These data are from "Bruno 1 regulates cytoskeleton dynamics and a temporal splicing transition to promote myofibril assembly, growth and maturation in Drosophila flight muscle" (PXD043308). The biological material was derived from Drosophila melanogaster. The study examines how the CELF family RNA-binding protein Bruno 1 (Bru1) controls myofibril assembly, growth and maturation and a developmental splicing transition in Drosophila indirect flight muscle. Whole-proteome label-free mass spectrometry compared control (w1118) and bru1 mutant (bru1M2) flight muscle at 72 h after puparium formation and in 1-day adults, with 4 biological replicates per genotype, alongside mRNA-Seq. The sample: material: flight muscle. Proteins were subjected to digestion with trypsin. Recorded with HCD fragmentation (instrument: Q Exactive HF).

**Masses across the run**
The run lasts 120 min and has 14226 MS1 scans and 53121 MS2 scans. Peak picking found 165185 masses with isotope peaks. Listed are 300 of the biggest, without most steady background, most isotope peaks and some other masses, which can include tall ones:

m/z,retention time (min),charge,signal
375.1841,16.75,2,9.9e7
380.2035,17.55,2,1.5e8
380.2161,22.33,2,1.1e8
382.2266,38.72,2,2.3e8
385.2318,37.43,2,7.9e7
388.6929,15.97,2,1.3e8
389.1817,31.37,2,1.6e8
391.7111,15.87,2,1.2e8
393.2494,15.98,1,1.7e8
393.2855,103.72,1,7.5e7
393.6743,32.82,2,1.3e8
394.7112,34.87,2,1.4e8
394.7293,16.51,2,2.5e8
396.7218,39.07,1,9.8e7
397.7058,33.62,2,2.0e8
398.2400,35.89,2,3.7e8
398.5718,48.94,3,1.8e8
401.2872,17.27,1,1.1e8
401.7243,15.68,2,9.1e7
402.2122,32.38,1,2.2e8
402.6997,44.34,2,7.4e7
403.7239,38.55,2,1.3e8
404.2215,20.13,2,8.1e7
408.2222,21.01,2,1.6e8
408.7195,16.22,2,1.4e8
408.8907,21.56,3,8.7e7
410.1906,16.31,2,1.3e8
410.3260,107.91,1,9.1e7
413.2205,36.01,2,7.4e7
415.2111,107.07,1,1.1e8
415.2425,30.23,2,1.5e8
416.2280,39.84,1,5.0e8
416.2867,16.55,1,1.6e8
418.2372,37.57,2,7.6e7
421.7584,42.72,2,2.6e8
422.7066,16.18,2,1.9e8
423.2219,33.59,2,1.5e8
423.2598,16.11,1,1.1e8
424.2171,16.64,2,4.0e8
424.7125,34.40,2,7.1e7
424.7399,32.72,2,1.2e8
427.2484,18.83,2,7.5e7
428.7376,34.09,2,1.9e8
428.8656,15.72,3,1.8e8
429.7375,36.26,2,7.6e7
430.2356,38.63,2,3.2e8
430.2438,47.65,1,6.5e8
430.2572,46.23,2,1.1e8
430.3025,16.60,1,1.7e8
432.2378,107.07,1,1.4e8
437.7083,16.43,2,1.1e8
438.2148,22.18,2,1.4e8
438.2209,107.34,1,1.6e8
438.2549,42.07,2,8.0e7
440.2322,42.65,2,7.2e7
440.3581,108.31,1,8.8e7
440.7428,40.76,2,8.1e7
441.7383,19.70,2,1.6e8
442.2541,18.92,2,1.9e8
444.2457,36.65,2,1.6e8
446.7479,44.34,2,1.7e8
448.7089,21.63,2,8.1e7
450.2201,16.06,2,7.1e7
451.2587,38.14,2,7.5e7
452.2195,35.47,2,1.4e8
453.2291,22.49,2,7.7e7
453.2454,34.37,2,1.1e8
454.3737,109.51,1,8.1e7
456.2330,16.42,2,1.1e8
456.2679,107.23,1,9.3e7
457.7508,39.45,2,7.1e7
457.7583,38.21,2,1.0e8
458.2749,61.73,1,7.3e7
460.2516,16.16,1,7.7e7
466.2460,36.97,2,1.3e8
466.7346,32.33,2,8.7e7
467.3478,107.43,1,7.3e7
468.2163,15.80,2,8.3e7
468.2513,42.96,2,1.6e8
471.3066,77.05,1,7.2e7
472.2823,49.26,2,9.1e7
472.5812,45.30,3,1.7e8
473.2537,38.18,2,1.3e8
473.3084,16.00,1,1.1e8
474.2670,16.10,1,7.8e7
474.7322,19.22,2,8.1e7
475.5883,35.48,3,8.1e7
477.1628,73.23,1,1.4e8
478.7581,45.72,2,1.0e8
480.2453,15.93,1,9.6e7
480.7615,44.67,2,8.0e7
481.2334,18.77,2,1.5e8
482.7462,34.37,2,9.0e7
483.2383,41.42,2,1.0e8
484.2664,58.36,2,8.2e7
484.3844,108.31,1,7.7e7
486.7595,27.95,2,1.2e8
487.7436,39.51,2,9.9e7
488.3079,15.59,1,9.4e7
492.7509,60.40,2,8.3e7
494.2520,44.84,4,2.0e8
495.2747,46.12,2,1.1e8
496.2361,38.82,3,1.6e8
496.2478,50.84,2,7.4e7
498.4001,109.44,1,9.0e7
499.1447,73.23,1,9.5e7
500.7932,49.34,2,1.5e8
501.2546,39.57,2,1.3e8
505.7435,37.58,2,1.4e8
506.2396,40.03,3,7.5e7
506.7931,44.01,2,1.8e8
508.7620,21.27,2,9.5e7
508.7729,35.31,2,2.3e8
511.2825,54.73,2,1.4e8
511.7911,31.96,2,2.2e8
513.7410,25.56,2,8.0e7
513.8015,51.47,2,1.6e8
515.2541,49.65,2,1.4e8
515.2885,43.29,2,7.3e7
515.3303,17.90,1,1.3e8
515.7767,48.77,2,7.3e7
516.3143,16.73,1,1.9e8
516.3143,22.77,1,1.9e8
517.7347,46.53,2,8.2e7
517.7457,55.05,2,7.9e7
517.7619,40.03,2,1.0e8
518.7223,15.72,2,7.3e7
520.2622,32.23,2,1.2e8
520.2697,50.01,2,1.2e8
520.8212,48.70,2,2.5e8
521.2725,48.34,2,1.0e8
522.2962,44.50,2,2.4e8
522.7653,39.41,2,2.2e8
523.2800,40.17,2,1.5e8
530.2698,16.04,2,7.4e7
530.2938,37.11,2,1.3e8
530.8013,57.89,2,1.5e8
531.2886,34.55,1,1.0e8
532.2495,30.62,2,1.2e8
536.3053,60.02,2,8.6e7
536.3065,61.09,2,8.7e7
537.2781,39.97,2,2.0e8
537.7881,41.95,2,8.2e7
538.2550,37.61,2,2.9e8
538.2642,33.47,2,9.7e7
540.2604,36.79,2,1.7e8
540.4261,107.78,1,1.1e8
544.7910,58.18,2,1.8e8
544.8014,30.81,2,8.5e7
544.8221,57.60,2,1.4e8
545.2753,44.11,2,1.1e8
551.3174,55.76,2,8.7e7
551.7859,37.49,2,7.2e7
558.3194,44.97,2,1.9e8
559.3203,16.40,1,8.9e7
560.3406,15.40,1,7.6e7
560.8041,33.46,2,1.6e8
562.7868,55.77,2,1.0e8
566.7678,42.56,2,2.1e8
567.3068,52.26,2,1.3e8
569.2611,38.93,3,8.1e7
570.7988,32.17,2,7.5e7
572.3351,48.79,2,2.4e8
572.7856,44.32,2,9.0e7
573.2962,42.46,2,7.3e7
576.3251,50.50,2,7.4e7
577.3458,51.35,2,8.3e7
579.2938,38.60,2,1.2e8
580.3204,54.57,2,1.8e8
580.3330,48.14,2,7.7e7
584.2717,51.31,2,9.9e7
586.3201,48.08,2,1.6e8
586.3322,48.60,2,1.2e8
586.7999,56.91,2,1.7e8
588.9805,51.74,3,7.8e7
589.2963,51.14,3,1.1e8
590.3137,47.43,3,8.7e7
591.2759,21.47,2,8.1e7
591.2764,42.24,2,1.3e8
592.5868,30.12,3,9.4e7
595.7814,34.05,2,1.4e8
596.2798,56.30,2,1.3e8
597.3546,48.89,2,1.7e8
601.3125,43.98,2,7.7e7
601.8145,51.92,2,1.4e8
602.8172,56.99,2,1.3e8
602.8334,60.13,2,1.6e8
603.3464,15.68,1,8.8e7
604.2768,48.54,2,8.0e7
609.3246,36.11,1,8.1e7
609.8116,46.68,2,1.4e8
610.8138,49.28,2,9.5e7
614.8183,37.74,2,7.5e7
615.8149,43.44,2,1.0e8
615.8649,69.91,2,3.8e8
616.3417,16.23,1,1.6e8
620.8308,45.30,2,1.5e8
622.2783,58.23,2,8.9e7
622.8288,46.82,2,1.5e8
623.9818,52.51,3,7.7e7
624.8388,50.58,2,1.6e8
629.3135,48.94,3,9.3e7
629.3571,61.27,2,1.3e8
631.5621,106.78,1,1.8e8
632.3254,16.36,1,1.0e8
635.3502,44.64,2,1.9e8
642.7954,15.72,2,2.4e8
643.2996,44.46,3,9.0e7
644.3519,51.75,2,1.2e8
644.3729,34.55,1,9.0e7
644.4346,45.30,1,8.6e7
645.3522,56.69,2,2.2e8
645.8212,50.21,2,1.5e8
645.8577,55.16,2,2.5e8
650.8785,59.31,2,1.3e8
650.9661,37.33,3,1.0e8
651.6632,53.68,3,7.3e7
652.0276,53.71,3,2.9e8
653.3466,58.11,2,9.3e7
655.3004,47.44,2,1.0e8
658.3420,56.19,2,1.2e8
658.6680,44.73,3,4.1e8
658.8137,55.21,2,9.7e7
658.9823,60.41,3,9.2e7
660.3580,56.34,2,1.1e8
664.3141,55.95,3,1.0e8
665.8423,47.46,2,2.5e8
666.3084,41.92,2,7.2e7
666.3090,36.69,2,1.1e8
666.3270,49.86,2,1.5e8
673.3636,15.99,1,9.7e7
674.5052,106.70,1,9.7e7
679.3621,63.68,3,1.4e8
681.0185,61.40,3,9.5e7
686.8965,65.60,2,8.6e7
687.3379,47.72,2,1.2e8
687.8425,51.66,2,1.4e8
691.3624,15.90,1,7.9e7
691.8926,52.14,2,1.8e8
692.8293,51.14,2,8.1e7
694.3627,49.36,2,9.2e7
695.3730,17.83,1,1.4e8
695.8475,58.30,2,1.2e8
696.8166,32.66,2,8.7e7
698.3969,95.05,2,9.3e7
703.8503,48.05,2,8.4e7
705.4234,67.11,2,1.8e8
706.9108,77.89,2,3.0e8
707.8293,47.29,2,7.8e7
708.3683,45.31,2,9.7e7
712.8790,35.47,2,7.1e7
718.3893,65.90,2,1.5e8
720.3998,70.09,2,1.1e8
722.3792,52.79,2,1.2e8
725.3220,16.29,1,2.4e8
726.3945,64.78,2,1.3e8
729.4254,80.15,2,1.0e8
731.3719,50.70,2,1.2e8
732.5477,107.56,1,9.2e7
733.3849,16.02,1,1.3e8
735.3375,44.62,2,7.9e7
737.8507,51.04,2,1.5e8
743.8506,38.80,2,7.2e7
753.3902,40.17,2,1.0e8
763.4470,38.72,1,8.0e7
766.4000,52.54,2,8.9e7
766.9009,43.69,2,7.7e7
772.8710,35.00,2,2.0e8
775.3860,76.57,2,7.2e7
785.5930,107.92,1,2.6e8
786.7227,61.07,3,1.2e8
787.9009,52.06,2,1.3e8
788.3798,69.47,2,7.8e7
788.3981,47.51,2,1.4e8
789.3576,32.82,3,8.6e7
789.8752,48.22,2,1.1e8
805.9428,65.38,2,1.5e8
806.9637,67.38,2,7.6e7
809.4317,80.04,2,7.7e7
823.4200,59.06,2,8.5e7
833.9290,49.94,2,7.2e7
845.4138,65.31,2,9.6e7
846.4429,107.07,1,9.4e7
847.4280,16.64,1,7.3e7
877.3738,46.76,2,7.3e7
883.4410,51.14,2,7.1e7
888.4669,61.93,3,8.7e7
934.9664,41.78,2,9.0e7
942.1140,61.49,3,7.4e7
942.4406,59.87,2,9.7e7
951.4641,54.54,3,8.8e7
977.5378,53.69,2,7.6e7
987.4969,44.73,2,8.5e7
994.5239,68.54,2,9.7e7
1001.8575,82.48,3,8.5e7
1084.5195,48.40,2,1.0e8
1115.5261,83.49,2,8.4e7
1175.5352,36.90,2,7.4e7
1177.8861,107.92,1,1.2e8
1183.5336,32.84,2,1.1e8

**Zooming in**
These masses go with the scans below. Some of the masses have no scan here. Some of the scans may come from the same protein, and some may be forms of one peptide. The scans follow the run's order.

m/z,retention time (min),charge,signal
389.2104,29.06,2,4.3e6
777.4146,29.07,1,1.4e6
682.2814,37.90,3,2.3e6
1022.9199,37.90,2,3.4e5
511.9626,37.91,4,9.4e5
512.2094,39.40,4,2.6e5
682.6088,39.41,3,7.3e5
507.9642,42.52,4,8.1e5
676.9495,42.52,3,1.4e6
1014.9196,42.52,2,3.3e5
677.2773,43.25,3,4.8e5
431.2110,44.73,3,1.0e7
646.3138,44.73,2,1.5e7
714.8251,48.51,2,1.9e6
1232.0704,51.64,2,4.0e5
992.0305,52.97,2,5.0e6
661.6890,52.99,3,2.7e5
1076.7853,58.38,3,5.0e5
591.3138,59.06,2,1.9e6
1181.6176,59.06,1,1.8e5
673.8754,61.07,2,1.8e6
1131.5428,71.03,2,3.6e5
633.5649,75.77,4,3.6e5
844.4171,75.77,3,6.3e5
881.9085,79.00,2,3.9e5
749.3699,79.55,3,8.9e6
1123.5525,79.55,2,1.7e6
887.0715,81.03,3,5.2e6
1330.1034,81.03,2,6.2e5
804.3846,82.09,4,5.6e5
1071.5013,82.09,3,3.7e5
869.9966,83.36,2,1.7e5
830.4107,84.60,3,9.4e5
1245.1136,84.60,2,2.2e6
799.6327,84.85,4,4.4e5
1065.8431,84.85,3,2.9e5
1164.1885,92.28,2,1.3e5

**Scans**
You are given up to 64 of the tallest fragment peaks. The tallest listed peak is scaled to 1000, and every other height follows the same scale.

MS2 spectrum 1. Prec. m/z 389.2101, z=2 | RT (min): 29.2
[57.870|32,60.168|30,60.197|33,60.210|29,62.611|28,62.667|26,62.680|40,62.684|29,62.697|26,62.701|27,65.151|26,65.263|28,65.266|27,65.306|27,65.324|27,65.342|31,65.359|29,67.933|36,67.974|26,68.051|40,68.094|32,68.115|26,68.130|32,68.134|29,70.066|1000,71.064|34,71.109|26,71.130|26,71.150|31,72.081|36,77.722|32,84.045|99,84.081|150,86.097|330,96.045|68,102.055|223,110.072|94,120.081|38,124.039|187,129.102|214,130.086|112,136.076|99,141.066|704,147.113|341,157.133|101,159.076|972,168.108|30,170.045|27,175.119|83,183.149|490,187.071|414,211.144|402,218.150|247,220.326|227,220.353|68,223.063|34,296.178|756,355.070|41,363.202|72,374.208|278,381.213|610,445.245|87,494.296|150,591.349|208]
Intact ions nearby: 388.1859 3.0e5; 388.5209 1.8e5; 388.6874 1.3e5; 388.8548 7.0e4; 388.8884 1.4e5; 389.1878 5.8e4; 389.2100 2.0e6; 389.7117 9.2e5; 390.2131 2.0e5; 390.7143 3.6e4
Putative peptide: GEPIYAK
Confidence in the match: 99%
Source protein: Catalase (Cat, P17336)
Matched peaks: 70.066 is Imm-P, 84.045 is Imm-E-H2O, 84.081 is Imm-K-NH3, 86.097 is Imm-L/I, 102.055 is Imm-E, 129.102 is y1-H2O, 130.086 is y1-NH3, 136.076 is Imm-Y, 147.113 is y1, 159.076 is a2, 183.149 is int(PI-CO), 187.071 is b2, 211.144 is int(PI), 218.150 is y2, 296.178 is y5++, 363.202 is y3-H2O, 374.208 is int(PIY), 381.213 is y3, 445.245 is int(PIYA), 494.296 is y4, 591.349 is y5

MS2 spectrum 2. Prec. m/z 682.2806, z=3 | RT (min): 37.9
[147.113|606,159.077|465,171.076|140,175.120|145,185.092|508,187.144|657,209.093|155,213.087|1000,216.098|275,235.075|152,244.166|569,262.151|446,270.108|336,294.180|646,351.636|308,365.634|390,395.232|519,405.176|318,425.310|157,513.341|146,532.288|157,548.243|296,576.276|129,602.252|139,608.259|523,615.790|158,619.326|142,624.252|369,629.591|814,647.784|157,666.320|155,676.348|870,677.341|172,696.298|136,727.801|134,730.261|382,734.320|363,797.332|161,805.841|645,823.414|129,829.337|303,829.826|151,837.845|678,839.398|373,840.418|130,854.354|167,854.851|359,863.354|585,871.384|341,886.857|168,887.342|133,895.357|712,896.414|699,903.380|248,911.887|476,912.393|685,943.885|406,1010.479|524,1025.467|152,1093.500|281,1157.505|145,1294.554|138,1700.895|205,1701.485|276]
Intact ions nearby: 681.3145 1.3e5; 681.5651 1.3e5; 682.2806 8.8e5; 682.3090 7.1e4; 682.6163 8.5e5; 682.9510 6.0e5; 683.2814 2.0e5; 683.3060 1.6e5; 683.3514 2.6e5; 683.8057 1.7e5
Putative peptide: GTPDGYC(cam)HM(ox)NGYGSHTFK
Confidence in the match: 99%
Source protein: Catalase (Cat, P17336)
Matched peaks: 147.113 is y1, 159.077 is b2, 270.108 is int(PDG), 294.180 is y2, 395.232 is y3, 532.288 is y4, 615.790 is y11-CH4SO++, 619.326 is y5, 629.591 is y16+++, 647.784 is y11++, 676.348 is y6, 727.801 is y12++, 730.261 is int(PDGYC(cam)H), 805.841 is y14-CH4SO++, 829.337 is y14-NH3++, 837.845 is y14++, 839.398 is y7, 863.354 is y15-CH4SO++, 886.857 is y15-NH3++, 895.357 is y15++, 911.887 is y16-CH4SO++, 912.393 is y16-CH4SO++ iso1, 943.885 is y16++, 1010.479 is y9, 1093.500 is y10-CH4SO, 1157.505 is y10, 1294.554 is y11

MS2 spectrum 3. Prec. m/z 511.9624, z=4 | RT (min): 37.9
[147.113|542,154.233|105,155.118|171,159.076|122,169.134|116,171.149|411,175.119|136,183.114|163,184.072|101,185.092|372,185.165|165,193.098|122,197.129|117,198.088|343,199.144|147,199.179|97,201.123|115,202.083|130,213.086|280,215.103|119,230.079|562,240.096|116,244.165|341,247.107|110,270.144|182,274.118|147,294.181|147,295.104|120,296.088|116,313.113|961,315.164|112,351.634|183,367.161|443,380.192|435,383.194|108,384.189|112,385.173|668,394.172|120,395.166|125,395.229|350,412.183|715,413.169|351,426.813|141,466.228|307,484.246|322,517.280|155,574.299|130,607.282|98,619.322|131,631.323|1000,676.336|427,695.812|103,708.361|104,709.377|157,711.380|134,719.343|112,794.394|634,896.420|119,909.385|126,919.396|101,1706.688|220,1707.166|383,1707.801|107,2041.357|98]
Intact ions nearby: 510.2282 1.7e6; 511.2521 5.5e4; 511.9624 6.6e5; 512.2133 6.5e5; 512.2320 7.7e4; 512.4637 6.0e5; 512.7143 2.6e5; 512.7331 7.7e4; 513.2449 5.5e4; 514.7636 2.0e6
The same neutral mass as scan 2, at another charge and at about the same time. The peaks in common include scan 2's b2, y1, y2, y3, y5 and y6.
Putative peptide: GTPDGYC(cam)HM(ox)NGYGSHTFK
Confidence in the match: 90%
Source protein: Catalase (Cat, P17336)
Matched peaks: 147.113 is y1, 159.076 is b2, 294.181 is y2, 395.229 is y3, 619.322 is y5, 676.336 is y6, 896.420 is y8

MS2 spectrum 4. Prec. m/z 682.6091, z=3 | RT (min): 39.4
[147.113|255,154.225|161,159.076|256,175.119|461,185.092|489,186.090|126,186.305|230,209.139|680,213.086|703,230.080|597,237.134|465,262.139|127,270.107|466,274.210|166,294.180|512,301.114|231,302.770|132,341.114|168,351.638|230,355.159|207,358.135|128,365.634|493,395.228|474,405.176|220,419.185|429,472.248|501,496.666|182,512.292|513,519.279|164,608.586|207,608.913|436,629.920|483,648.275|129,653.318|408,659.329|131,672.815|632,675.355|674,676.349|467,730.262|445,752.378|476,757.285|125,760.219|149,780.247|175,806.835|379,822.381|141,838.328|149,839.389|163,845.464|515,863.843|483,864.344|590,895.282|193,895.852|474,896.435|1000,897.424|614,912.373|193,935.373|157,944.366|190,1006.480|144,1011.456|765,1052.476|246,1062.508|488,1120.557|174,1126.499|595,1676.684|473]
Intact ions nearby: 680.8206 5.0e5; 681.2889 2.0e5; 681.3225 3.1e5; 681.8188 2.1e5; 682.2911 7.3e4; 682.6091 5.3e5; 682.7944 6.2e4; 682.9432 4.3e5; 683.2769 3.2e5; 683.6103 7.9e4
Against scan 3, the neutral mass is about 0.98 Da heavier. The peaks in common include scan 3's b2, y1, y2, y3, y6 and y8.
Putative peptide: GTPDGYC(cam)HM(ox)N(deam)GYGSHTFK
Confidence in the match: 95%
Source protein: Catalase (Cat, P17336)
Matched peaks: 147.113 is y1, 159.076 is b2, 270.107 is int(PDG), 294.180 is y2, 395.228 is y3, 629.920 is y16+++, 648.275 is y11++, 676.349 is y6, 730.262 is int(PDGYC(cam)H), 822.381 is y7-NH3, 838.328 is y14++, 839.389 is y7, 863.843 is y15-CH4SO++, 864.344 is y15-CH4SO++ iso1, 895.852 is y15++, 896.435 is y8, 912.373 is y16-CH4SO++, 935.373 is y16-H2O++, 944.366 is y16++, 1011.456 is y9

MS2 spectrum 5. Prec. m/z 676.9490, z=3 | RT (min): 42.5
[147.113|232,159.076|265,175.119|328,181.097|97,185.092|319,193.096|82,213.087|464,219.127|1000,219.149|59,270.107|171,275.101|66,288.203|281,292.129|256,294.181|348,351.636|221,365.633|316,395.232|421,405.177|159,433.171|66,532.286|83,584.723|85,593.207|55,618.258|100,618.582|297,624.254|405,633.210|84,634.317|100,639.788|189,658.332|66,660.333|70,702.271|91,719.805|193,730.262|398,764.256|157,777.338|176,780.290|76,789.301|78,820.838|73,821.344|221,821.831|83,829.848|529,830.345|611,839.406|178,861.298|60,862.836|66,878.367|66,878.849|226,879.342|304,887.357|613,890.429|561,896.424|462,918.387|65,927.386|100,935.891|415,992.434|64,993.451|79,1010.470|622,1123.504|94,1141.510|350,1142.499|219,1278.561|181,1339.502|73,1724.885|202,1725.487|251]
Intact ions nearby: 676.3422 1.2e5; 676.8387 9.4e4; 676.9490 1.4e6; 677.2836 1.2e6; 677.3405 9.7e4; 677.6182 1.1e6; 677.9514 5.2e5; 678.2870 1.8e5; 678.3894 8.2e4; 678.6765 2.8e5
Compared with scan 2, this peptide measures about 15.99 Da lighter. Recurring here: that scan's b2, y1, y2, y3, y4, y7 and y9. Moved by the same mass, divided by the ion's charge: that scan's y10 to 1141.510, y11 to 1278.561, y11++ to 639.788, y12++ to 719.805, y14++ to 829.848.
Putative peptide: GTPDGYC(cam)HMNGYGSHTFK
Confidence in the match: 99%
Source protein: Catalase (Cat, P17336)
Matched peaks: 147.113 is y1, 159.076 is b2, 185.092 is int(PD-CO), 213.087 is int(PD), 270.107 is int(PDG), 294.181 is y2, 395.232 is y3, 433.171 is int(PDGY), 532.286 is y4, 593.207 is int(PDGYC(cam)), 639.788 is y11++, 658.332 is y6-H2O, 719.805 is y12++, 730.262 is int(PDGYC(cam)H), 820.838 is y14-H2O++, 829.848 is y14++, 830.345 is y14++ iso1, 839.406 is y7, 878.849 is y15-NH3++, 887.357 is y15++, 896.424 is y8, 935.891 is y16++, 993.451 is y9-NH3, 1010.470 is y9, 1123.504 is y10-H2O, 1141.510 is y10, 1278.561 is y11

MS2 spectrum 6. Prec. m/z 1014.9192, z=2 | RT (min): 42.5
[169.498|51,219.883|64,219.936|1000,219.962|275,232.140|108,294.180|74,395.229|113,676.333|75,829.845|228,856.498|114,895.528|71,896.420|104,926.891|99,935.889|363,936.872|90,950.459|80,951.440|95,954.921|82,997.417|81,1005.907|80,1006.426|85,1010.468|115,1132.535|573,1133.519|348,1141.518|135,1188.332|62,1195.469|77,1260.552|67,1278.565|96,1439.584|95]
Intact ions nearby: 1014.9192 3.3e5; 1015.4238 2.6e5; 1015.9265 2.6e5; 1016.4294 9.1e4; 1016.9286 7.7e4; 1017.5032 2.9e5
Same neutral mass as scan 5, at another charge and at about the same time. Recurring here: scan 5's y2, y3, y8, y9, y10, y11, y14++ and y16++.
Putative peptide: GTPDGYC(cam)HMNGYGSHTFK
Confidence in the match: 99%
Source protein: Catalase (Cat, P17336)
Matched peaks: 294.180 is y2, 395.229 is y3, 676.333 is y6, 829.845 is y14++, 896.420 is y8, 926.891 is y16-H2O++, 935.889 is y16++, 1005.907 is p-H2O++, 1010.468 is y9, 1141.518 is y10, 1260.552 is y11-H2O, 1278.565 is y11

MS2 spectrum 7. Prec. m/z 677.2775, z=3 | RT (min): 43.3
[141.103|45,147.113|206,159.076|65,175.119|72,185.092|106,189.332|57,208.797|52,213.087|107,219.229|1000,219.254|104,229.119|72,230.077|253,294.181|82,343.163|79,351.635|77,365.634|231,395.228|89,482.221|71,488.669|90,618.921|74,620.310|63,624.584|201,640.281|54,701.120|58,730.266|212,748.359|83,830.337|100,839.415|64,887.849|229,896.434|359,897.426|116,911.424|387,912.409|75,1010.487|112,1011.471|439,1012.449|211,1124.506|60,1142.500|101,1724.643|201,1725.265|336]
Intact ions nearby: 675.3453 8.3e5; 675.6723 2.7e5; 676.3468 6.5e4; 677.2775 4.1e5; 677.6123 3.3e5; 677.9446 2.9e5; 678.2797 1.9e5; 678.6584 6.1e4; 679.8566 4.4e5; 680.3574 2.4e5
Compared with scan 5, this peptide measures about 0.99 Da heavier. The peaks in common include scan 5's b2, y1, y2, y3 and y8. Shifted by that mass, divided by the ion's charge: scan 5's y10 to 1142.500, y11++ to 640.281, y14++ to 830.337, y15++ to 887.849.
Putative peptide: GTPDGYC(cam)HMN(deam)GYGSHTFK
Confidence in the match: 98%
Source protein: Catalase (Cat, P17336)
Matched peaks: 147.113 is y1, 159.076 is b2, 294.181 is y2, 395.228 is y3, 624.584 is y16+++, 640.281 is y11++, 730.266 is int(PDGYC(cam)H), 830.337 is y14++, 887.849 is y15++, 896.434 is y8, 1142.500 is y10

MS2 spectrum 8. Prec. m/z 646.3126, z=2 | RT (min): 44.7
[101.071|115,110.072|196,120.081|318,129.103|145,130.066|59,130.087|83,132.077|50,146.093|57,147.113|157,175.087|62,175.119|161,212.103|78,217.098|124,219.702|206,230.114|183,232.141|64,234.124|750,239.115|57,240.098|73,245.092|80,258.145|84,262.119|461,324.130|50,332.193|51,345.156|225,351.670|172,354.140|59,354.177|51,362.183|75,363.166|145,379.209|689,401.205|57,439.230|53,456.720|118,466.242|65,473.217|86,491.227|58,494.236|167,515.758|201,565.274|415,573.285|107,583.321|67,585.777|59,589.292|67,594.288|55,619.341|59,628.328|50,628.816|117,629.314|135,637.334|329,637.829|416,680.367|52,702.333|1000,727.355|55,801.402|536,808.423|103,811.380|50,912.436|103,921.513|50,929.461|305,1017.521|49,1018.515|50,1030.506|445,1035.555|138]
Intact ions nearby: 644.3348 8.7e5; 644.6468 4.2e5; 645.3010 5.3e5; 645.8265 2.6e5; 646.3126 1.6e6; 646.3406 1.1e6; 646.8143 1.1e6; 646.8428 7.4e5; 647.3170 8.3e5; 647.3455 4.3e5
Putative peptide: NFTQVHADFGR
Confidence in the match: 99%
Source protein: Catalase (Cat, P17336)
Matched peaks: 101.071 is Imm-Q, 110.072 is Imm-H, 120.081 is Imm-F, 175.119 is y1, 212.103 is int(TQ-H2O), 230.114 is int(TQ), 232.141 is y2, 234.124 is a2, 245.092 is b2-NH3, 262.119 is b2, 324.130 is int(HAD), 345.156 is b3-H2O, 351.670 is y6++, 362.183 is y3-NH3, 363.166 is b3, 379.209 is y3, 401.205 is y7++, 456.720 is y8-NH3++, 466.242 is int(TQVH), 473.217 is b4-H2O, 491.227 is b4, 494.236 is y4, 515.758 is y9++, 565.274 is y5, 589.292 is y10++, 702.333 is y6, 727.355 is b6, 801.402 is y7, 912.436 is y8-NH3, 929.461 is y8, 1030.506 is y9

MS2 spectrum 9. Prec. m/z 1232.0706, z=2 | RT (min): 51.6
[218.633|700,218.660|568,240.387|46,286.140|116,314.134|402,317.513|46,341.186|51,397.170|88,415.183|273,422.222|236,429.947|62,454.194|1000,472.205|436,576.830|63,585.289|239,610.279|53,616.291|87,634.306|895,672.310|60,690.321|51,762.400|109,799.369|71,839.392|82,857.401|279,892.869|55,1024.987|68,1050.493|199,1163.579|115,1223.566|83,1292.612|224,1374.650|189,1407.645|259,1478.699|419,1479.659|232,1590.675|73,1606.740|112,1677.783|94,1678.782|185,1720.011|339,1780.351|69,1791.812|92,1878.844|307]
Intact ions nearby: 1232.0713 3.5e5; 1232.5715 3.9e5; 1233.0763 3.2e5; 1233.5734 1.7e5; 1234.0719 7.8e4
Putative peptide: (ac)-GDVTGLSNAQADELC(cam)QKPDSSTK
Confidence in the match: 99%
Source protein: Lactoylglutathione lyase (Glo1, A1Z6X6)
Matched peaks: 286.140 is a3, 314.134 is b3, 397.170 is b4-H2O, 415.183 is b4, 422.222 is y4, 454.194 is b5-H2O, 472.205 is b5, 585.289 is b6, 616.291 is y6-H2O, 634.306 is y6, 672.310 is b7, 762.400 is y7, 839.392 is y15++, 857.401 is b9, 1024.987 is y19++, 1050.493 is y9, 1163.579 is y10, 1223.566 is p-NH3++, 1292.612 is y11, 1407.645 is y12, 1478.699 is y13, 1606.740 is y14, 1677.783 is y15, 1678.782 is y15 iso1, 1791.812 is y16, 1878.844 is y17

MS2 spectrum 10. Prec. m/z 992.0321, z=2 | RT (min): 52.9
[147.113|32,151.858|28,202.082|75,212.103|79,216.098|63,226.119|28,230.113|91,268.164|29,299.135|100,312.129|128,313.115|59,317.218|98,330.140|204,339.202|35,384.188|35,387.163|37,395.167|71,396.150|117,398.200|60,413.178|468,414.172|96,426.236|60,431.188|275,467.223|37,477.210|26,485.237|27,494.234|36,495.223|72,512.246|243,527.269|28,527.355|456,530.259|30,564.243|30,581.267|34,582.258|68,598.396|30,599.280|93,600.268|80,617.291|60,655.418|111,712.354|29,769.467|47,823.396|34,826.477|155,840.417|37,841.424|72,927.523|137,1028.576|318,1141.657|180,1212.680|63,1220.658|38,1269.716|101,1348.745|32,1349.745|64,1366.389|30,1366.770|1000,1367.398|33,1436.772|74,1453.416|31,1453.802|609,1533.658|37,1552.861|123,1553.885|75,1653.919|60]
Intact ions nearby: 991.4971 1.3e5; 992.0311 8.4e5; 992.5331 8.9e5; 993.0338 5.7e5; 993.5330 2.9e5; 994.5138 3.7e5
Putative peptide: NSQTVSPGAITTGNGAPIGIK
Confidence in the match: 99%
Source protein: Catalase (Cat, P17336)
Matched peaks: 147.113 is y1, 202.082 is b2, 212.103 is int(QT-H2O), 216.098 is int(SQ), 226.119 is int(PGA), 230.113 is int(QT), 268.164 is int(PIG), 312.129 is b3-H2O, 313.115 is b3-NH3, 317.218 is y3, 330.140 is b3, 339.202 is int(PGAI), 413.178 is b4-H2O, 431.188 is b4, 512.246 is b5-H2O, 527.355 is y5, 530.259 is b5, 598.396 is y6, 599.280 is b6-H2O, 600.268 is b6-NH3, 617.291 is b6, 655.418 is y7, 769.467 is y8, 826.477 is y9, 927.523 is y10, 1028.576 is y11, 1141.657 is y12, 1212.680 is y13, 1269.716 is y14, 1348.745 is y15-H2O, 1349.745 is y15-NH3, 1366.770 is y15, 1436.772 is y16-NH3, 1453.802 is y16, 1552.861 is y17, 1653.919 is y18

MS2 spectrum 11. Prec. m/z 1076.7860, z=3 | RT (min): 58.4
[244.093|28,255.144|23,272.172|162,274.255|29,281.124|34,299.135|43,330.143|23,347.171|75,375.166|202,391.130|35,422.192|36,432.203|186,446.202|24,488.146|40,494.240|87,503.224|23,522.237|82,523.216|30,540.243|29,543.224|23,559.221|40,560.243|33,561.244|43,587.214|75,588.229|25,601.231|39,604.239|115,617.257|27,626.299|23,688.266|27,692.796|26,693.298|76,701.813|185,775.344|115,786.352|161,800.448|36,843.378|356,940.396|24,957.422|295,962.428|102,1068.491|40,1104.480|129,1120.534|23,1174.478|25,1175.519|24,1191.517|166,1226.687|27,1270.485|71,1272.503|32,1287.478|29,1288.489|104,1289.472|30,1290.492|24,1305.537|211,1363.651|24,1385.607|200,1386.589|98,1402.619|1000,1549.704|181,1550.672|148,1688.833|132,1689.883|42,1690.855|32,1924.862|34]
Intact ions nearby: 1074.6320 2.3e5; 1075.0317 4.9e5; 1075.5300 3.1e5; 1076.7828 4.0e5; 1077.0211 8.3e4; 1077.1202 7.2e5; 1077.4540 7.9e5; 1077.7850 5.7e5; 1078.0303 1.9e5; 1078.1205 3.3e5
Putative peptide: DGAM(ox)NVTDNQDGAPNYFPNSFNGPQEC(cam)PR
Confidence in the match: 99%
Source protein: Catalase (Cat, P17336)
Matched peaks: 244.093 is b3, 255.144 is y2-NH3, 272.172 is y2, 281.124 is y4++, 299.135 is int(PNS), 375.166 is int(PNY), 391.130 is b4, 422.192 is y7++, 432.203 is y3, 446.202 is int(APNY), 488.146 is b5-NH3, 522.237 is int(PNYF), 540.243 is b6-CH4SO, 560.243 is int(PNSFN), 561.244 is y4, 587.214 is b6-NH3, 604.239 is b6, 688.266 is b7-NH3, 693.298 is y12-NH3++, 701.813 is y12++, 775.344 is y13++, 786.352 is y6, 843.378 is y7, 940.396 is y8-NH3, 957.422 is y8, 962.428 is y16++, 1104.480 is y9, 1191.517 is y10, 1287.478 is b13-H2O, 1402.619 is y12

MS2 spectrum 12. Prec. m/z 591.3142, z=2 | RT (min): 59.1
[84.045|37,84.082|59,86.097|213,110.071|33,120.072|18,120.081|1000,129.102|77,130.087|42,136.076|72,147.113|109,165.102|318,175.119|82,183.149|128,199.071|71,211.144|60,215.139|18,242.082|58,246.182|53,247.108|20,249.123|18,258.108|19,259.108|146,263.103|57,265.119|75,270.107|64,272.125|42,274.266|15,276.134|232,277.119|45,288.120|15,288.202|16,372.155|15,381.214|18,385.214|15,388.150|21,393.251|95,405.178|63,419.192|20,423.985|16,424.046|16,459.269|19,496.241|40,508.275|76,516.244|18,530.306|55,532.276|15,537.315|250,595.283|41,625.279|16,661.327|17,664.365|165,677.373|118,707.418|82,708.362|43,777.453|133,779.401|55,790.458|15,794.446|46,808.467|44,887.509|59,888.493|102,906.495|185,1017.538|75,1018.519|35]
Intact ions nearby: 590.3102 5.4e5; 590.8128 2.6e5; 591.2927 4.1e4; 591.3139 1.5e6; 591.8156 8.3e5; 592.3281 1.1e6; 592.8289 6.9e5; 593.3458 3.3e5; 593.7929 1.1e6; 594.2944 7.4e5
Putative peptide: FQELGVDFVK
Confidence in the match: 99%
Source protein: Lactoylglutathione lyase (Glo1, A1Z6X6)
Matched peaks: 84.045 is Imm-E-H2O, 84.082 is Imm-K-NH3, 86.097 is Imm-L/I, 120.081 is Imm-F, 129.102 is y1-H2O, 130.087 is y1-NH3, 147.113 is y1, 246.182 is y2, 258.108 is int(QE), 259.108 is b2-NH3, 263.103 is int(DF), 272.125 is int(GVD), 276.134 is b2, 388.150 is b3-NH3, 393.251 is y3, 405.178 is b3, 419.192 is int(GVDF), 508.275 is y4, 664.365 is y6, 777.453 is y7, 888.493 is y8-H2O, 906.495 is y8, 1017.538 is y9-NH3

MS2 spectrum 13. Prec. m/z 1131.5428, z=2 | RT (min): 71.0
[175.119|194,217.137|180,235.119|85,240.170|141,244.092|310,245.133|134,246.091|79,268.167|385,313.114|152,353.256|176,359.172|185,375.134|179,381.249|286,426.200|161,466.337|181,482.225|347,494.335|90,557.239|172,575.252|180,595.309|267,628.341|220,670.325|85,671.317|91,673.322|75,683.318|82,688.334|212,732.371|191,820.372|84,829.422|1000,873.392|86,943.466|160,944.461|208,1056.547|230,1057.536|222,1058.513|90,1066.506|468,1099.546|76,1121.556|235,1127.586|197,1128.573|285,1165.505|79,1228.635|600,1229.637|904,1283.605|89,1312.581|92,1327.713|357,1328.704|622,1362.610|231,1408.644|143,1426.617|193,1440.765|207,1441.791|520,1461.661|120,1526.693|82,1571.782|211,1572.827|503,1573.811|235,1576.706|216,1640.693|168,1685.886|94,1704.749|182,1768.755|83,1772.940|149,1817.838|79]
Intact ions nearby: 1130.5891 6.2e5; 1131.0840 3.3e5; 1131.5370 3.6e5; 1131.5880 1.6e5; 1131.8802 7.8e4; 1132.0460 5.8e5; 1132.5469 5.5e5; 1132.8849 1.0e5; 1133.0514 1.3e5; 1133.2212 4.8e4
Putative peptide: GPILLQDVNFLDEM(ox)SHFDR
Confidence in the match: 90%
Source protein: Catalase (Cat, P17336)
Matched peaks: 175.119 is y1, 240.170 is a3, 268.167 is b3, 353.256 is a4, 381.249 is b4, 466.337 is a5, 494.335 is b5, 557.239 is y4-NH3, 873.392 is y7-CH4SO, 1099.546 is p-CH4SO++, 1165.505 is y9, 1312.581 is y10, 1362.610 is y11-CH4SO, 1426.617 is y11, 1576.706 is y13-CH4SO, 1640.693 is y13, 1768.755 is y14

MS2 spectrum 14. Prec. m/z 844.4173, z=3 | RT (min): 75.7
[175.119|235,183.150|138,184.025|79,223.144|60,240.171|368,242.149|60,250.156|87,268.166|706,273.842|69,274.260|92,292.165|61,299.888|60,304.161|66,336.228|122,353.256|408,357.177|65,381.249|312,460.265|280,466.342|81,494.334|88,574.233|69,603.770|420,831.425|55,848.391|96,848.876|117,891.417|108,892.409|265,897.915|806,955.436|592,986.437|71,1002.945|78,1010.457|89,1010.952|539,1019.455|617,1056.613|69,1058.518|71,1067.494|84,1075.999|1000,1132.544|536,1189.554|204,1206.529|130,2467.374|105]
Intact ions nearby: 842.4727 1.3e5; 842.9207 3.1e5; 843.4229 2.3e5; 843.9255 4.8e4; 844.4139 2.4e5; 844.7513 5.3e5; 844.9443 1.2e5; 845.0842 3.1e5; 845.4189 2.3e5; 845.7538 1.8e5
Relative to scan 13, this peptide measures about 269.16 Da heavier. The peaks in common include that scan's b3, b4, b5 and y1.
Putative peptide: GPILLQDVNFLDEMSHFDRER
Confidence in the match: 99%
Source protein: Catalase (Cat, P17336)
Matched peaks: 175.119 is y1, 240.171 is a3, 242.149 is int(LQ), 250.156 is b3-H2O, 268.166 is b3, 304.161 is y2, 353.256 is a4, 357.177 is int(LQD), 381.249 is b4, 460.265 is y3, 466.342 is a5, 494.334 is b5, 603.770 is y9++, 848.391 is y13++, 897.915 is y14++, 955.436 is y15++, 1010.457 is y16-H2O++, 1010.952 is y16-NH3++, 1019.455 is y16++, 1067.494 is y17-NH3++, 1075.999 is y17++, 1132.544 is y18++, 1206.529 is y9

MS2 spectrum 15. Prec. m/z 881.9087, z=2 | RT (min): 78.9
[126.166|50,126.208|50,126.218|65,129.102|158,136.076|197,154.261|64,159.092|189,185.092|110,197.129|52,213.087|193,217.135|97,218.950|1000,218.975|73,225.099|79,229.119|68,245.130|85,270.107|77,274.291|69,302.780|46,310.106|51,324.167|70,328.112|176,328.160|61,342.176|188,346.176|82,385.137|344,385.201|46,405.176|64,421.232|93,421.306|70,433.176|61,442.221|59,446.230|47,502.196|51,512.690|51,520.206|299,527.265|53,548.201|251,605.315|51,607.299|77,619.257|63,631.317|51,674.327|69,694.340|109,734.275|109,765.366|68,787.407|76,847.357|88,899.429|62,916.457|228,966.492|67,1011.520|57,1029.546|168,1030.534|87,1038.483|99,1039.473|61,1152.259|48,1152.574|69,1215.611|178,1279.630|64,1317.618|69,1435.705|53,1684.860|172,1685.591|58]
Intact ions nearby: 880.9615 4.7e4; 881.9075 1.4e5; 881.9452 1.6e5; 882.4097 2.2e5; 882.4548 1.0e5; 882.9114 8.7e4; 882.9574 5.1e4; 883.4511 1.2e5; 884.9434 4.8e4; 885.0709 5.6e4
Putative peptide: DPDGYWIEIFNAHSV
Confidence in the match: 99%
Source protein: Lactoylglutathione lyase (Glo1, A1Z6X6)
Matched peaks: 136.076 is Imm-Y, 159.092 is Imm-W, 185.092 is a2, 213.087 is b2, 225.099 is int(HS), 270.107 is int(PDG), 310.106 is b3-H2O, 324.167 is y3-H2O, 328.112 is b3, 342.176 is y3, 385.137 is b4, 385.201 is y7-H2O++, 520.206 is a5, 527.265 is y5, 548.201 is b5, 674.327 is y6, 734.275 is b6, 787.407 is y7, 847.357 is b7, 899.429 is y8-NH3, 916.457 is y8, 1011.520 is y9-H2O, 1029.546 is y9, 1215.611 is y10, 1435.705 is y12

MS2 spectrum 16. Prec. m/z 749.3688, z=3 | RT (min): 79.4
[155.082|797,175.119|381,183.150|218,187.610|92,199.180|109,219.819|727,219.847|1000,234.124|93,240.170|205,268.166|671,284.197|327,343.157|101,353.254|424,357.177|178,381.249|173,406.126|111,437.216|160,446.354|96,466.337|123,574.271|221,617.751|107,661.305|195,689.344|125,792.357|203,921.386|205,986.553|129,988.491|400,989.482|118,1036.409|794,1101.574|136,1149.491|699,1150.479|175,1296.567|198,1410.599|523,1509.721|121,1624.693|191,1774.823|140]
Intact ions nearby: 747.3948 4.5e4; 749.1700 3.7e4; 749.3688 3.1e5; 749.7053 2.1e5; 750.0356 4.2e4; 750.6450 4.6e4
Against scan 13, the neutral mass is about 15.99 Da lighter. The peaks in common include that scan's b3, b4 and y1. Moved by the same mass: that scan's y10 to 1296.567, y11 to 1410.599, y13 to 1624.693.
Putative peptide: GPILLQDVNFLDEMSHFDR
Confidence in the match: 99%
Source protein: Catalase (Cat, P17336)
Matched peaks: 155.082 is b2, 175.119 is y1, 240.170 is a3, 268.166 is b3, 353.254 is a4, 357.177 is int(LQD), 381.249 is b4, 437.216 is y3, 574.271 is y4, 661.305 is y5, 792.357 is y6, 921.386 is y7, 1036.409 is y8, 1149.491 is y9, 1296.567 is y10, 1410.599 is y11, 1624.693 is y13

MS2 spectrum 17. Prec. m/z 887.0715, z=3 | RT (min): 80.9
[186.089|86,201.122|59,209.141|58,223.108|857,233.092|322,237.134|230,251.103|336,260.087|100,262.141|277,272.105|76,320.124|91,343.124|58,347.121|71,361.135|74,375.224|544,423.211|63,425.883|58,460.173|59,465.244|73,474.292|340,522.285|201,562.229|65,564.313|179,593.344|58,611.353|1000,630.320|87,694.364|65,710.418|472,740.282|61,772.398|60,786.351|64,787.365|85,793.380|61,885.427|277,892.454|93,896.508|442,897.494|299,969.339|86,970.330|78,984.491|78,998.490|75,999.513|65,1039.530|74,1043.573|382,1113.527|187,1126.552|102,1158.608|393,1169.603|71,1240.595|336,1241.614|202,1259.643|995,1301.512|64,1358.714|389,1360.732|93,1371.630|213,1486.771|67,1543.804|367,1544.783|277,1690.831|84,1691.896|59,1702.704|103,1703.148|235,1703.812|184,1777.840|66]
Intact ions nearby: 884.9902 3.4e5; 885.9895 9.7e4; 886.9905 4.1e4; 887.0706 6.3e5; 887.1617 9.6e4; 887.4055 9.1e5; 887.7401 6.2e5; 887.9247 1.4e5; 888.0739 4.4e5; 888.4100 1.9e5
Putative peptide: YSSGDTEDNFGQVTDFWVHVLDK
Confidence in the match: 99%
Source protein: Catalase (Cat, P17336)
Matched peaks: 186.089 is int(GQ), 201.122 is int(VT), 209.141 is int(VH-CO), 223.108 is a2, 233.092 is b2-H2O, 237.134 is int(VH), 251.103 is b2, 260.087 is int(SGD), 262.141 is y2, 320.124 is b3-H2O, 347.121 is int(SSGD), 361.135 is int(SGDT), 375.224 is y3, 465.244 is int(HVLD), 474.292 is y4, 522.285 is y8++, 593.344 is y5-H2O, 611.353 is y5, 630.320 is y10++, 710.418 is y6, 740.282 is b7, 772.398 is y13++, 896.508 is y7, 969.339 is b9, 1043.573 is y8, 1158.608 is y9, 1241.614 is y10-H2O, 1259.643 is y10, 1301.512 is b12, 1358.714 is y11, 1486.771 is y12, 1543.804 is y13, 1690.831 is y14
Further peaks fit a co-eluting peptide: AMSIMNSFVNDIFER [z=2] - 564.313 is y4, 793.380 is y6, 892.454 is y7, 1039.530 is y8, 1126.552 is y9, 1240.595 is y10

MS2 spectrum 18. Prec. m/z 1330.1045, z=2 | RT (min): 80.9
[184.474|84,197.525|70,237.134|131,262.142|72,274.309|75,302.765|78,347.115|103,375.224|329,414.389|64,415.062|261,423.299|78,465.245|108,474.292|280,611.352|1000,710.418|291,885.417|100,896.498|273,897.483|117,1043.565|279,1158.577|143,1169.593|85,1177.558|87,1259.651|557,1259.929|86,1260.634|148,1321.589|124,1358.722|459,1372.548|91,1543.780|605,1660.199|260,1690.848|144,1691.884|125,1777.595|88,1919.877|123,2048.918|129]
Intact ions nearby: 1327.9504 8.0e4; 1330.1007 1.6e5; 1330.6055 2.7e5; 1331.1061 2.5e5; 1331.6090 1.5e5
The same neutral mass as scan 17, in a different charge state and at about the same time. Shared peaks include that scan's y5, y6, y7, y8, y10, y11, y13 and y14.
Putative peptide: YSSGDTEDNFGQVTDFWVHVLDK
Confidence in the match: 99%
Source protein: Catalase (Cat, P17336)
Matched peaks: 237.134 is int(VH), 262.142 is y2, 375.224 is y3, 465.245 is int(HVLD), 474.292 is y4, 611.352 is y5, 710.418 is y6, 896.498 is y7, 1043.565 is y8, 1158.577 is y9, 1259.651 is y10, 1321.589 is p-NH3++, 1358.722 is y11, 1543.780 is y13, 1690.848 is y14

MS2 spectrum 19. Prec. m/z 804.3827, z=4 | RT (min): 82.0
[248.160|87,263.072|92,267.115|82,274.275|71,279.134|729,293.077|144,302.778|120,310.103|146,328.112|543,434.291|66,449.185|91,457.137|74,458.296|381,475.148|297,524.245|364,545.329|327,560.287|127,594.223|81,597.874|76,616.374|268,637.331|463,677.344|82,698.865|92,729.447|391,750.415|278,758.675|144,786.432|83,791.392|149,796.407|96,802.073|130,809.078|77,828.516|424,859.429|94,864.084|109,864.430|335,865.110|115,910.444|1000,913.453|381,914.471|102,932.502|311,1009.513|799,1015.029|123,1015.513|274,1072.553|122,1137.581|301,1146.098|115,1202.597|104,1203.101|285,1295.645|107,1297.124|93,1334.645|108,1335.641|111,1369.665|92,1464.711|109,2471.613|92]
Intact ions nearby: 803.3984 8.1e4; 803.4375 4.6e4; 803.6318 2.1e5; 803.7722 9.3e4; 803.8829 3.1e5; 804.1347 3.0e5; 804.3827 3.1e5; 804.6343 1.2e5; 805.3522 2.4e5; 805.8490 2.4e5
Putative peptide: DPDM(ox)FWDFLTLRPESAHQVC(cam)ILFSDR selected as M+3
Confidence in the match: 90%
Source protein: Catalase (Cat, P17336)
Matched peaks: 310.103 is b3-H2O, 328.112 is b3, 449.185 is int(FWD), 457.137 is b4-H2O, 475.148 is b4, 524.245 is y4, 560.287 is y9-H2O++, 637.331 is y5, 750.415 is y6, 802.073 is y20+++, 910.444 is y7, 1009.513 is y8, 1015.029 is y17++, 1137.581 is y9, 1202.597 is y20++, 1203.101 is y20++ iso1, 1295.645 is y21++, 1335.641 is b22-H2O++

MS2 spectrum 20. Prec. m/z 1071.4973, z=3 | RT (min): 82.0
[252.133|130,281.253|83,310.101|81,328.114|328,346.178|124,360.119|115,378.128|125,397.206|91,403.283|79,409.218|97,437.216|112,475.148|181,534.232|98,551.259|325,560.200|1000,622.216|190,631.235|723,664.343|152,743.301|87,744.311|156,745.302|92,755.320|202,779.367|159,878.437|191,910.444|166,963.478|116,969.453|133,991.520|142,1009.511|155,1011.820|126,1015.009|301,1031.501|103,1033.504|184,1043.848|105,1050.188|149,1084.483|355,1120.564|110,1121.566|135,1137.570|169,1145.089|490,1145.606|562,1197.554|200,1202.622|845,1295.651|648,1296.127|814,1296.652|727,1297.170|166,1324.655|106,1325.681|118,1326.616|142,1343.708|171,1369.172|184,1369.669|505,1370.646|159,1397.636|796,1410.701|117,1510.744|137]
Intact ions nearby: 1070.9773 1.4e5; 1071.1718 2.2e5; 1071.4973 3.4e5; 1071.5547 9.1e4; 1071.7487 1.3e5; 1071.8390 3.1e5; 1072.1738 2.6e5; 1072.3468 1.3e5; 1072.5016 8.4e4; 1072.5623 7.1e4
Putative peptide: DPDM(ox)FWDFLTLRPESAHQVC(cam)ILFSDR selected as M+1
Confidence in the match: 35%
Source protein: Catalase (Cat, P17336), if the peptide is right
Matched peaks: 310.101 is b3-H2O, 328.114 is b3, 360.119 is int(PDM(ox)), 475.148 is b4, 622.216 is b5, 664.343 is y11-H2O++, 910.444 is y7, 969.453 is b16++, 1009.511 is y8, 1015.009 is y17++, 1137.570 is y9, 1145.089 is y19++, 1202.622 is y20++, 1295.651 is y21++, 1369.172 is y22++, 1369.669 is y22++ iso1

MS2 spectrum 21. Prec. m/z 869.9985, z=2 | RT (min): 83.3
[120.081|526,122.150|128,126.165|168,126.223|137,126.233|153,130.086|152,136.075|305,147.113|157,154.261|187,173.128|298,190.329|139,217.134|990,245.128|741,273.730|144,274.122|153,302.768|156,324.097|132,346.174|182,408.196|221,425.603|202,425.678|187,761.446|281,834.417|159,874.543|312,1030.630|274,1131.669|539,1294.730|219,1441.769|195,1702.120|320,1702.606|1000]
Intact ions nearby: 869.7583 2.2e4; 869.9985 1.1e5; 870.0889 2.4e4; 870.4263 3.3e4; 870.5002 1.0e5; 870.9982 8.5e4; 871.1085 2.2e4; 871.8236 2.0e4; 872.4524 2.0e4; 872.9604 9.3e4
Putative peptide: SLPFYTGVLGMTLLVK
Confidence in the match: 90%
Source protein: Lactoylglutathione lyase (Glo1, A1Z6X6)
Matched peaks: 120.081 is Imm-F, 130.086 is y1-NH3, 136.075 is Imm-Y, 147.113 is y1, 173.128 is a2, 761.446 is y7, 874.543 is y8, 1030.630 is y10, 1131.669 is y11, 1294.730 is y12

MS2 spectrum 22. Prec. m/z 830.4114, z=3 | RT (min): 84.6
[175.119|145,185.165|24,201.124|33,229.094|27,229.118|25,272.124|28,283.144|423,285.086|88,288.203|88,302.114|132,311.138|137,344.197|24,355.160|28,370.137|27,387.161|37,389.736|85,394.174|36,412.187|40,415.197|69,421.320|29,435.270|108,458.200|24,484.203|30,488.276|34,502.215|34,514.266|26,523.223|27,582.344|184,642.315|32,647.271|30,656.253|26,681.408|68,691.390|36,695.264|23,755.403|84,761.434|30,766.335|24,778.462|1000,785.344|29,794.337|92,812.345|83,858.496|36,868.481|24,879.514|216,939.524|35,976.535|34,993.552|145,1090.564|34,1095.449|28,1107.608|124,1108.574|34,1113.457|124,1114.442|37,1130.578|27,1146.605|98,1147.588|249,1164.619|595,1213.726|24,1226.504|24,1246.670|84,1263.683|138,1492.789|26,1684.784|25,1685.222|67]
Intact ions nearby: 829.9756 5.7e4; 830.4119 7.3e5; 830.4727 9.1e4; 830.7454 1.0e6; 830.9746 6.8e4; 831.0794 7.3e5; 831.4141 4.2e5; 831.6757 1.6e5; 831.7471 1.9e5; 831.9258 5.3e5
Putative peptide: FYTEDGVWDLVGNNTPVFFIR
Confidence in the match: 99%
Source protein: Catalase (Cat, P17336)
Matched peaks: 175.119 is y1, 201.124 is int(DL-CO), 229.094 is int(NN), 229.118 is int(DL), 272.124 is int(DGV), 283.144 is a2, 288.203 is y2, 302.114 is int(WD), 311.138 is b2, 344.197 is int(PVF), 387.161 is int(GNNT), 389.736 is y6++, 394.174 is b3-H2O, 412.187 is b3, 415.197 is int(WDL), 435.270 is y3, 488.276 is y8-H2O++, 514.266 is int(VWDL), 523.223 is b4-H2O, 582.344 is y4, 656.253 is b5, 681.408 is y5, 695.264 is b6-H2O, 761.434 is y6-NH3, 778.462 is y6, 794.337 is b7-H2O, 812.345 is b7, 879.514 is y7, 976.535 is y8-NH3, 993.552 is y8, 1090.564 is y9-NH3, 1095.449 is b9-H2O, 1107.608 is y9, 1113.457 is b9, 1146.605 is y10-H2O, 1147.588 is y10-NH3, 1164.619 is y10, 1246.670 is y11-NH3, 1263.683 is y11

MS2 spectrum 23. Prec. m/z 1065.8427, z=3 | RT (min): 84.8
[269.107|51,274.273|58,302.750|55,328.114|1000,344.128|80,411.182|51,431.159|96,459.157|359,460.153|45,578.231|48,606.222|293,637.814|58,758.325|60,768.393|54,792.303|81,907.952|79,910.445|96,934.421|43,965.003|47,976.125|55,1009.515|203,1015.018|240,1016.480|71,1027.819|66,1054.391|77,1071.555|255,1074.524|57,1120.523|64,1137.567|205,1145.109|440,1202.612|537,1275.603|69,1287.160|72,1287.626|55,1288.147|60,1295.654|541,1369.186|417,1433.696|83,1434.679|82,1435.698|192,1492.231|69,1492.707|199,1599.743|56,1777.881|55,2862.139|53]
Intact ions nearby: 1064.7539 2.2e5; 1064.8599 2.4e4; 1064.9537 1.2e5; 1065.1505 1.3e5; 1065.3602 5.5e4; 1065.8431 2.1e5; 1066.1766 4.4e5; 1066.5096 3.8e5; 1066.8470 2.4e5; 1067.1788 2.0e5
Putative peptide: DPDMFWDFLTLRPESAHQVC(cam)ILFSDR
Confidence in the match: 99%
Source protein: Catalase (Cat, P17336)
Matched peaks: 328.114 is b3, 344.128 is int(PDM), 431.159 is a4, 459.157 is b4, 578.231 is a5, 606.222 is b5, 637.814 is y10++, 792.303 is b6, 907.952 is y15++, 910.445 is y7, 1009.515 is y8, 1015.018 is y17++, 1054.391 is b8, 1071.555 is y18++, 1120.523 is y9-NH3, 1137.567 is y9, 1145.109 is y19++, 1202.612 is y20++, 1295.654 is y21++, 1369.186 is y22++, 1434.679 is y23++, 1492.231 is y24++

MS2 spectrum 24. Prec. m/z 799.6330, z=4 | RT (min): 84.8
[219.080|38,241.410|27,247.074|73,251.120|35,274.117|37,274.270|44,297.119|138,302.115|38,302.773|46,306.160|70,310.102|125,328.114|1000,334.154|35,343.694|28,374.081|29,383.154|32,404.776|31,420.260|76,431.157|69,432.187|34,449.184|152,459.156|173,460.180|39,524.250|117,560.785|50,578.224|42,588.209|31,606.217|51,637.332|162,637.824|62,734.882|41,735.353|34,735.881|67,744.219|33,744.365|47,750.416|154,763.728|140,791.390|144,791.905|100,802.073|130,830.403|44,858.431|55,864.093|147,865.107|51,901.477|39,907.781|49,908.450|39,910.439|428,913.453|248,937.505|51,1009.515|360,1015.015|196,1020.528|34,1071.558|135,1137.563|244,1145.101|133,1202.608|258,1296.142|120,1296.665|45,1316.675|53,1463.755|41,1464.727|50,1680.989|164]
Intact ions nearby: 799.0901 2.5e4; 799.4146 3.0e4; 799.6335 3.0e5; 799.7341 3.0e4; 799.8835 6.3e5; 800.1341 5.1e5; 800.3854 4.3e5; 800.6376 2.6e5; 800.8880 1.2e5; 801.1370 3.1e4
Same neutral mass as scan 23, at another charge and at about the same time. Recurring here: that scan's y7, y8, y9, y10++, y17++, y18++, y19++ and y20++.
Putative peptide: DPDMFWDFLTLRPESAHQVC(cam)ILFSDR
Confidence in the match: 99%
Source protein: Catalase (Cat, P17336)
Matched peaks: 219.080 is int(DM-CO), 247.074 is int(DM), 274.117 is int(WD-CO), 302.115 is int(WD), 306.160 is int(FW-CO), 310.102 is b3-H2O, 328.114 is b3, 334.154 is int(FW), 431.157 is a4, 449.184 is int(FWD), 459.156 is b4, 524.250 is y4, 560.785 is y9-NH3++, 578.224 is a5, 588.209 is b5-H2O, 606.217 is b5, 637.332 is y5, 637.824 is y10++, 750.416 is y6, 763.728 is y19+++, 802.073 is y20+++, 864.093 is y21+++, 910.439 is y7, 1009.515 is y8, 1015.015 is y17++, 1071.558 is y18++, 1137.563 is y9, 1145.101 is y19++, 1202.608 is y20++

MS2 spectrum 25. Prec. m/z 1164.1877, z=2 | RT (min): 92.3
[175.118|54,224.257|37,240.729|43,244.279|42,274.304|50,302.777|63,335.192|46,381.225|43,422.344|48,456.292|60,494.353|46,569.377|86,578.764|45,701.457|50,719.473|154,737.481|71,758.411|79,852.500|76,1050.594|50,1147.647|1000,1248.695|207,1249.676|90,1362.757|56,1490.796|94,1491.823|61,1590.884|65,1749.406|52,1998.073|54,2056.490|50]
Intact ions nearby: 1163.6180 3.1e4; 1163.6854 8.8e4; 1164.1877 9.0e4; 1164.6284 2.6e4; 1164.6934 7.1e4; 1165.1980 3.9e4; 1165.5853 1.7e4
Putative peptide: no peptide assigned

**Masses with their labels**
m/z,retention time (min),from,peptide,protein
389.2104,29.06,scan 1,GEPIYAK,Cat
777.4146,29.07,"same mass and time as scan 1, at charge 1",GEPIYAK,Cat
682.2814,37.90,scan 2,GTPDGYC(cam)HM(ox)NGYGSHTFK,Cat
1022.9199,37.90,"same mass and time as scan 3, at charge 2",GTPDGYC(cam)HM(ox)NGYGSHTFK,Cat
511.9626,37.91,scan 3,GTPDGYC(cam)HM(ox)NGYGSHTFK,Cat
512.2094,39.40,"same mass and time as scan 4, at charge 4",GTPDGYC(cam)HM(ox)N(deam)GYGSHTFK,Cat
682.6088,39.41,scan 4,GTPDGYC(cam)HM(ox)N(deam)GYGSHTFK,Cat
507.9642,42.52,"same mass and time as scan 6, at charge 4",GTPDGYC(cam)HMNGYGSHTFK,Cat
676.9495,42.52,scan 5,GTPDGYC(cam)HMNGYGSHTFK,Cat
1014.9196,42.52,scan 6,GTPDGYC(cam)HMNGYGSHTFK,Cat
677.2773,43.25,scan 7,GTPDGYC(cam)HMN(deam)GYGSHTFK,Cat
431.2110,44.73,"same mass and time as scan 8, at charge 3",NFTQVHADFGR,Cat
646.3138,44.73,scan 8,NFTQVHADFGR,Cat
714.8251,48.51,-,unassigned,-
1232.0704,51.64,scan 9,(ac)-GDVTGLSNAQADELC(cam)QKPDSSTK,Glo1
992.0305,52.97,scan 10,NSQTVSPGAITTGNGAPIGIK,Cat
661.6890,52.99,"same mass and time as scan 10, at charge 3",NSQTVSPGAITTGNGAPIGIK,Cat
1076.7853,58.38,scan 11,DGAM(ox)NVTDNQDGAPNYFPNSFNGPQEC(cam)PR,Cat
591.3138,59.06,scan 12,FQELGVDFVK,Glo1
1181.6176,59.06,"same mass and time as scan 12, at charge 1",FQELGVDFVK,Glo1
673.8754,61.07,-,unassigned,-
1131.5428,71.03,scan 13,GPILLQDVNFLDEM(ox)SHFDR,Cat
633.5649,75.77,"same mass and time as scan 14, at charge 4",GPILLQDVNFLDEMSHFDRER,Cat
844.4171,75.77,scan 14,GPILLQDVNFLDEMSHFDRER,Cat
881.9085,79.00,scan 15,DPDGYWIEIFNAHSV,Glo1
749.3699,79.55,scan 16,GPILLQDVNFLDEMSHFDR,Cat
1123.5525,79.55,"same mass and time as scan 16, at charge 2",GPILLQDVNFLDEMSHFDR,Cat
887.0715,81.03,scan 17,YSSGDTEDNFGQVTDFWVHVLDK,Cat
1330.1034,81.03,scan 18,YSSGDTEDNFGQVTDFWVHVLDK,Cat
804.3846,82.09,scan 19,DPDM(ox)FWDFLTLRPESAHQVC(cam)ILFSDR selected as M+3,Cat
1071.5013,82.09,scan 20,DPDM(ox)FWDFLTLRPESAHQVC(cam)ILFSDR selected as M+1 (only a guess),"Cat, if the peptide is right"
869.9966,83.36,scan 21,SLPFYTGVLGMTLLVK,Glo1
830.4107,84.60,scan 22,FYTEDGVWDLVGNNTPVFFIR,Cat
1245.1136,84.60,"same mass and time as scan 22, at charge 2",FYTEDGVWDLVGNNTPVFFIR,Cat
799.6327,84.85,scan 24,DPDMFWDFLTLRPESAHQVC(cam)ILFSDR,Cat
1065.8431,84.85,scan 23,DPDMFWDFLTLRPESAHQVC(cam)ILFSDR,Cat
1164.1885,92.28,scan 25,unassigned,-

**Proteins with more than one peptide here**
- Scans 1, 2, 3, 4, 5, 6, 7, 8, 10, 11, 13, 14, 16, 17, 18, 19, 22, 23 and 24: 10 peptides of Catalase (Cat, P17336). These scans cover residues 16-36, 46-66, 134-154, 176-219, 225-231, 387-415, 432-454 and 482-492 of its 506 residues. Scan 20 may belong here too.
- Scans 9, 12, 15 and 21: 4 peptides of Lactoylglutathione lyase (Glo1, A1Z6X6). These scans cover residues 2-24, 41-56, 138-147 and 162-176 of its 176 residues.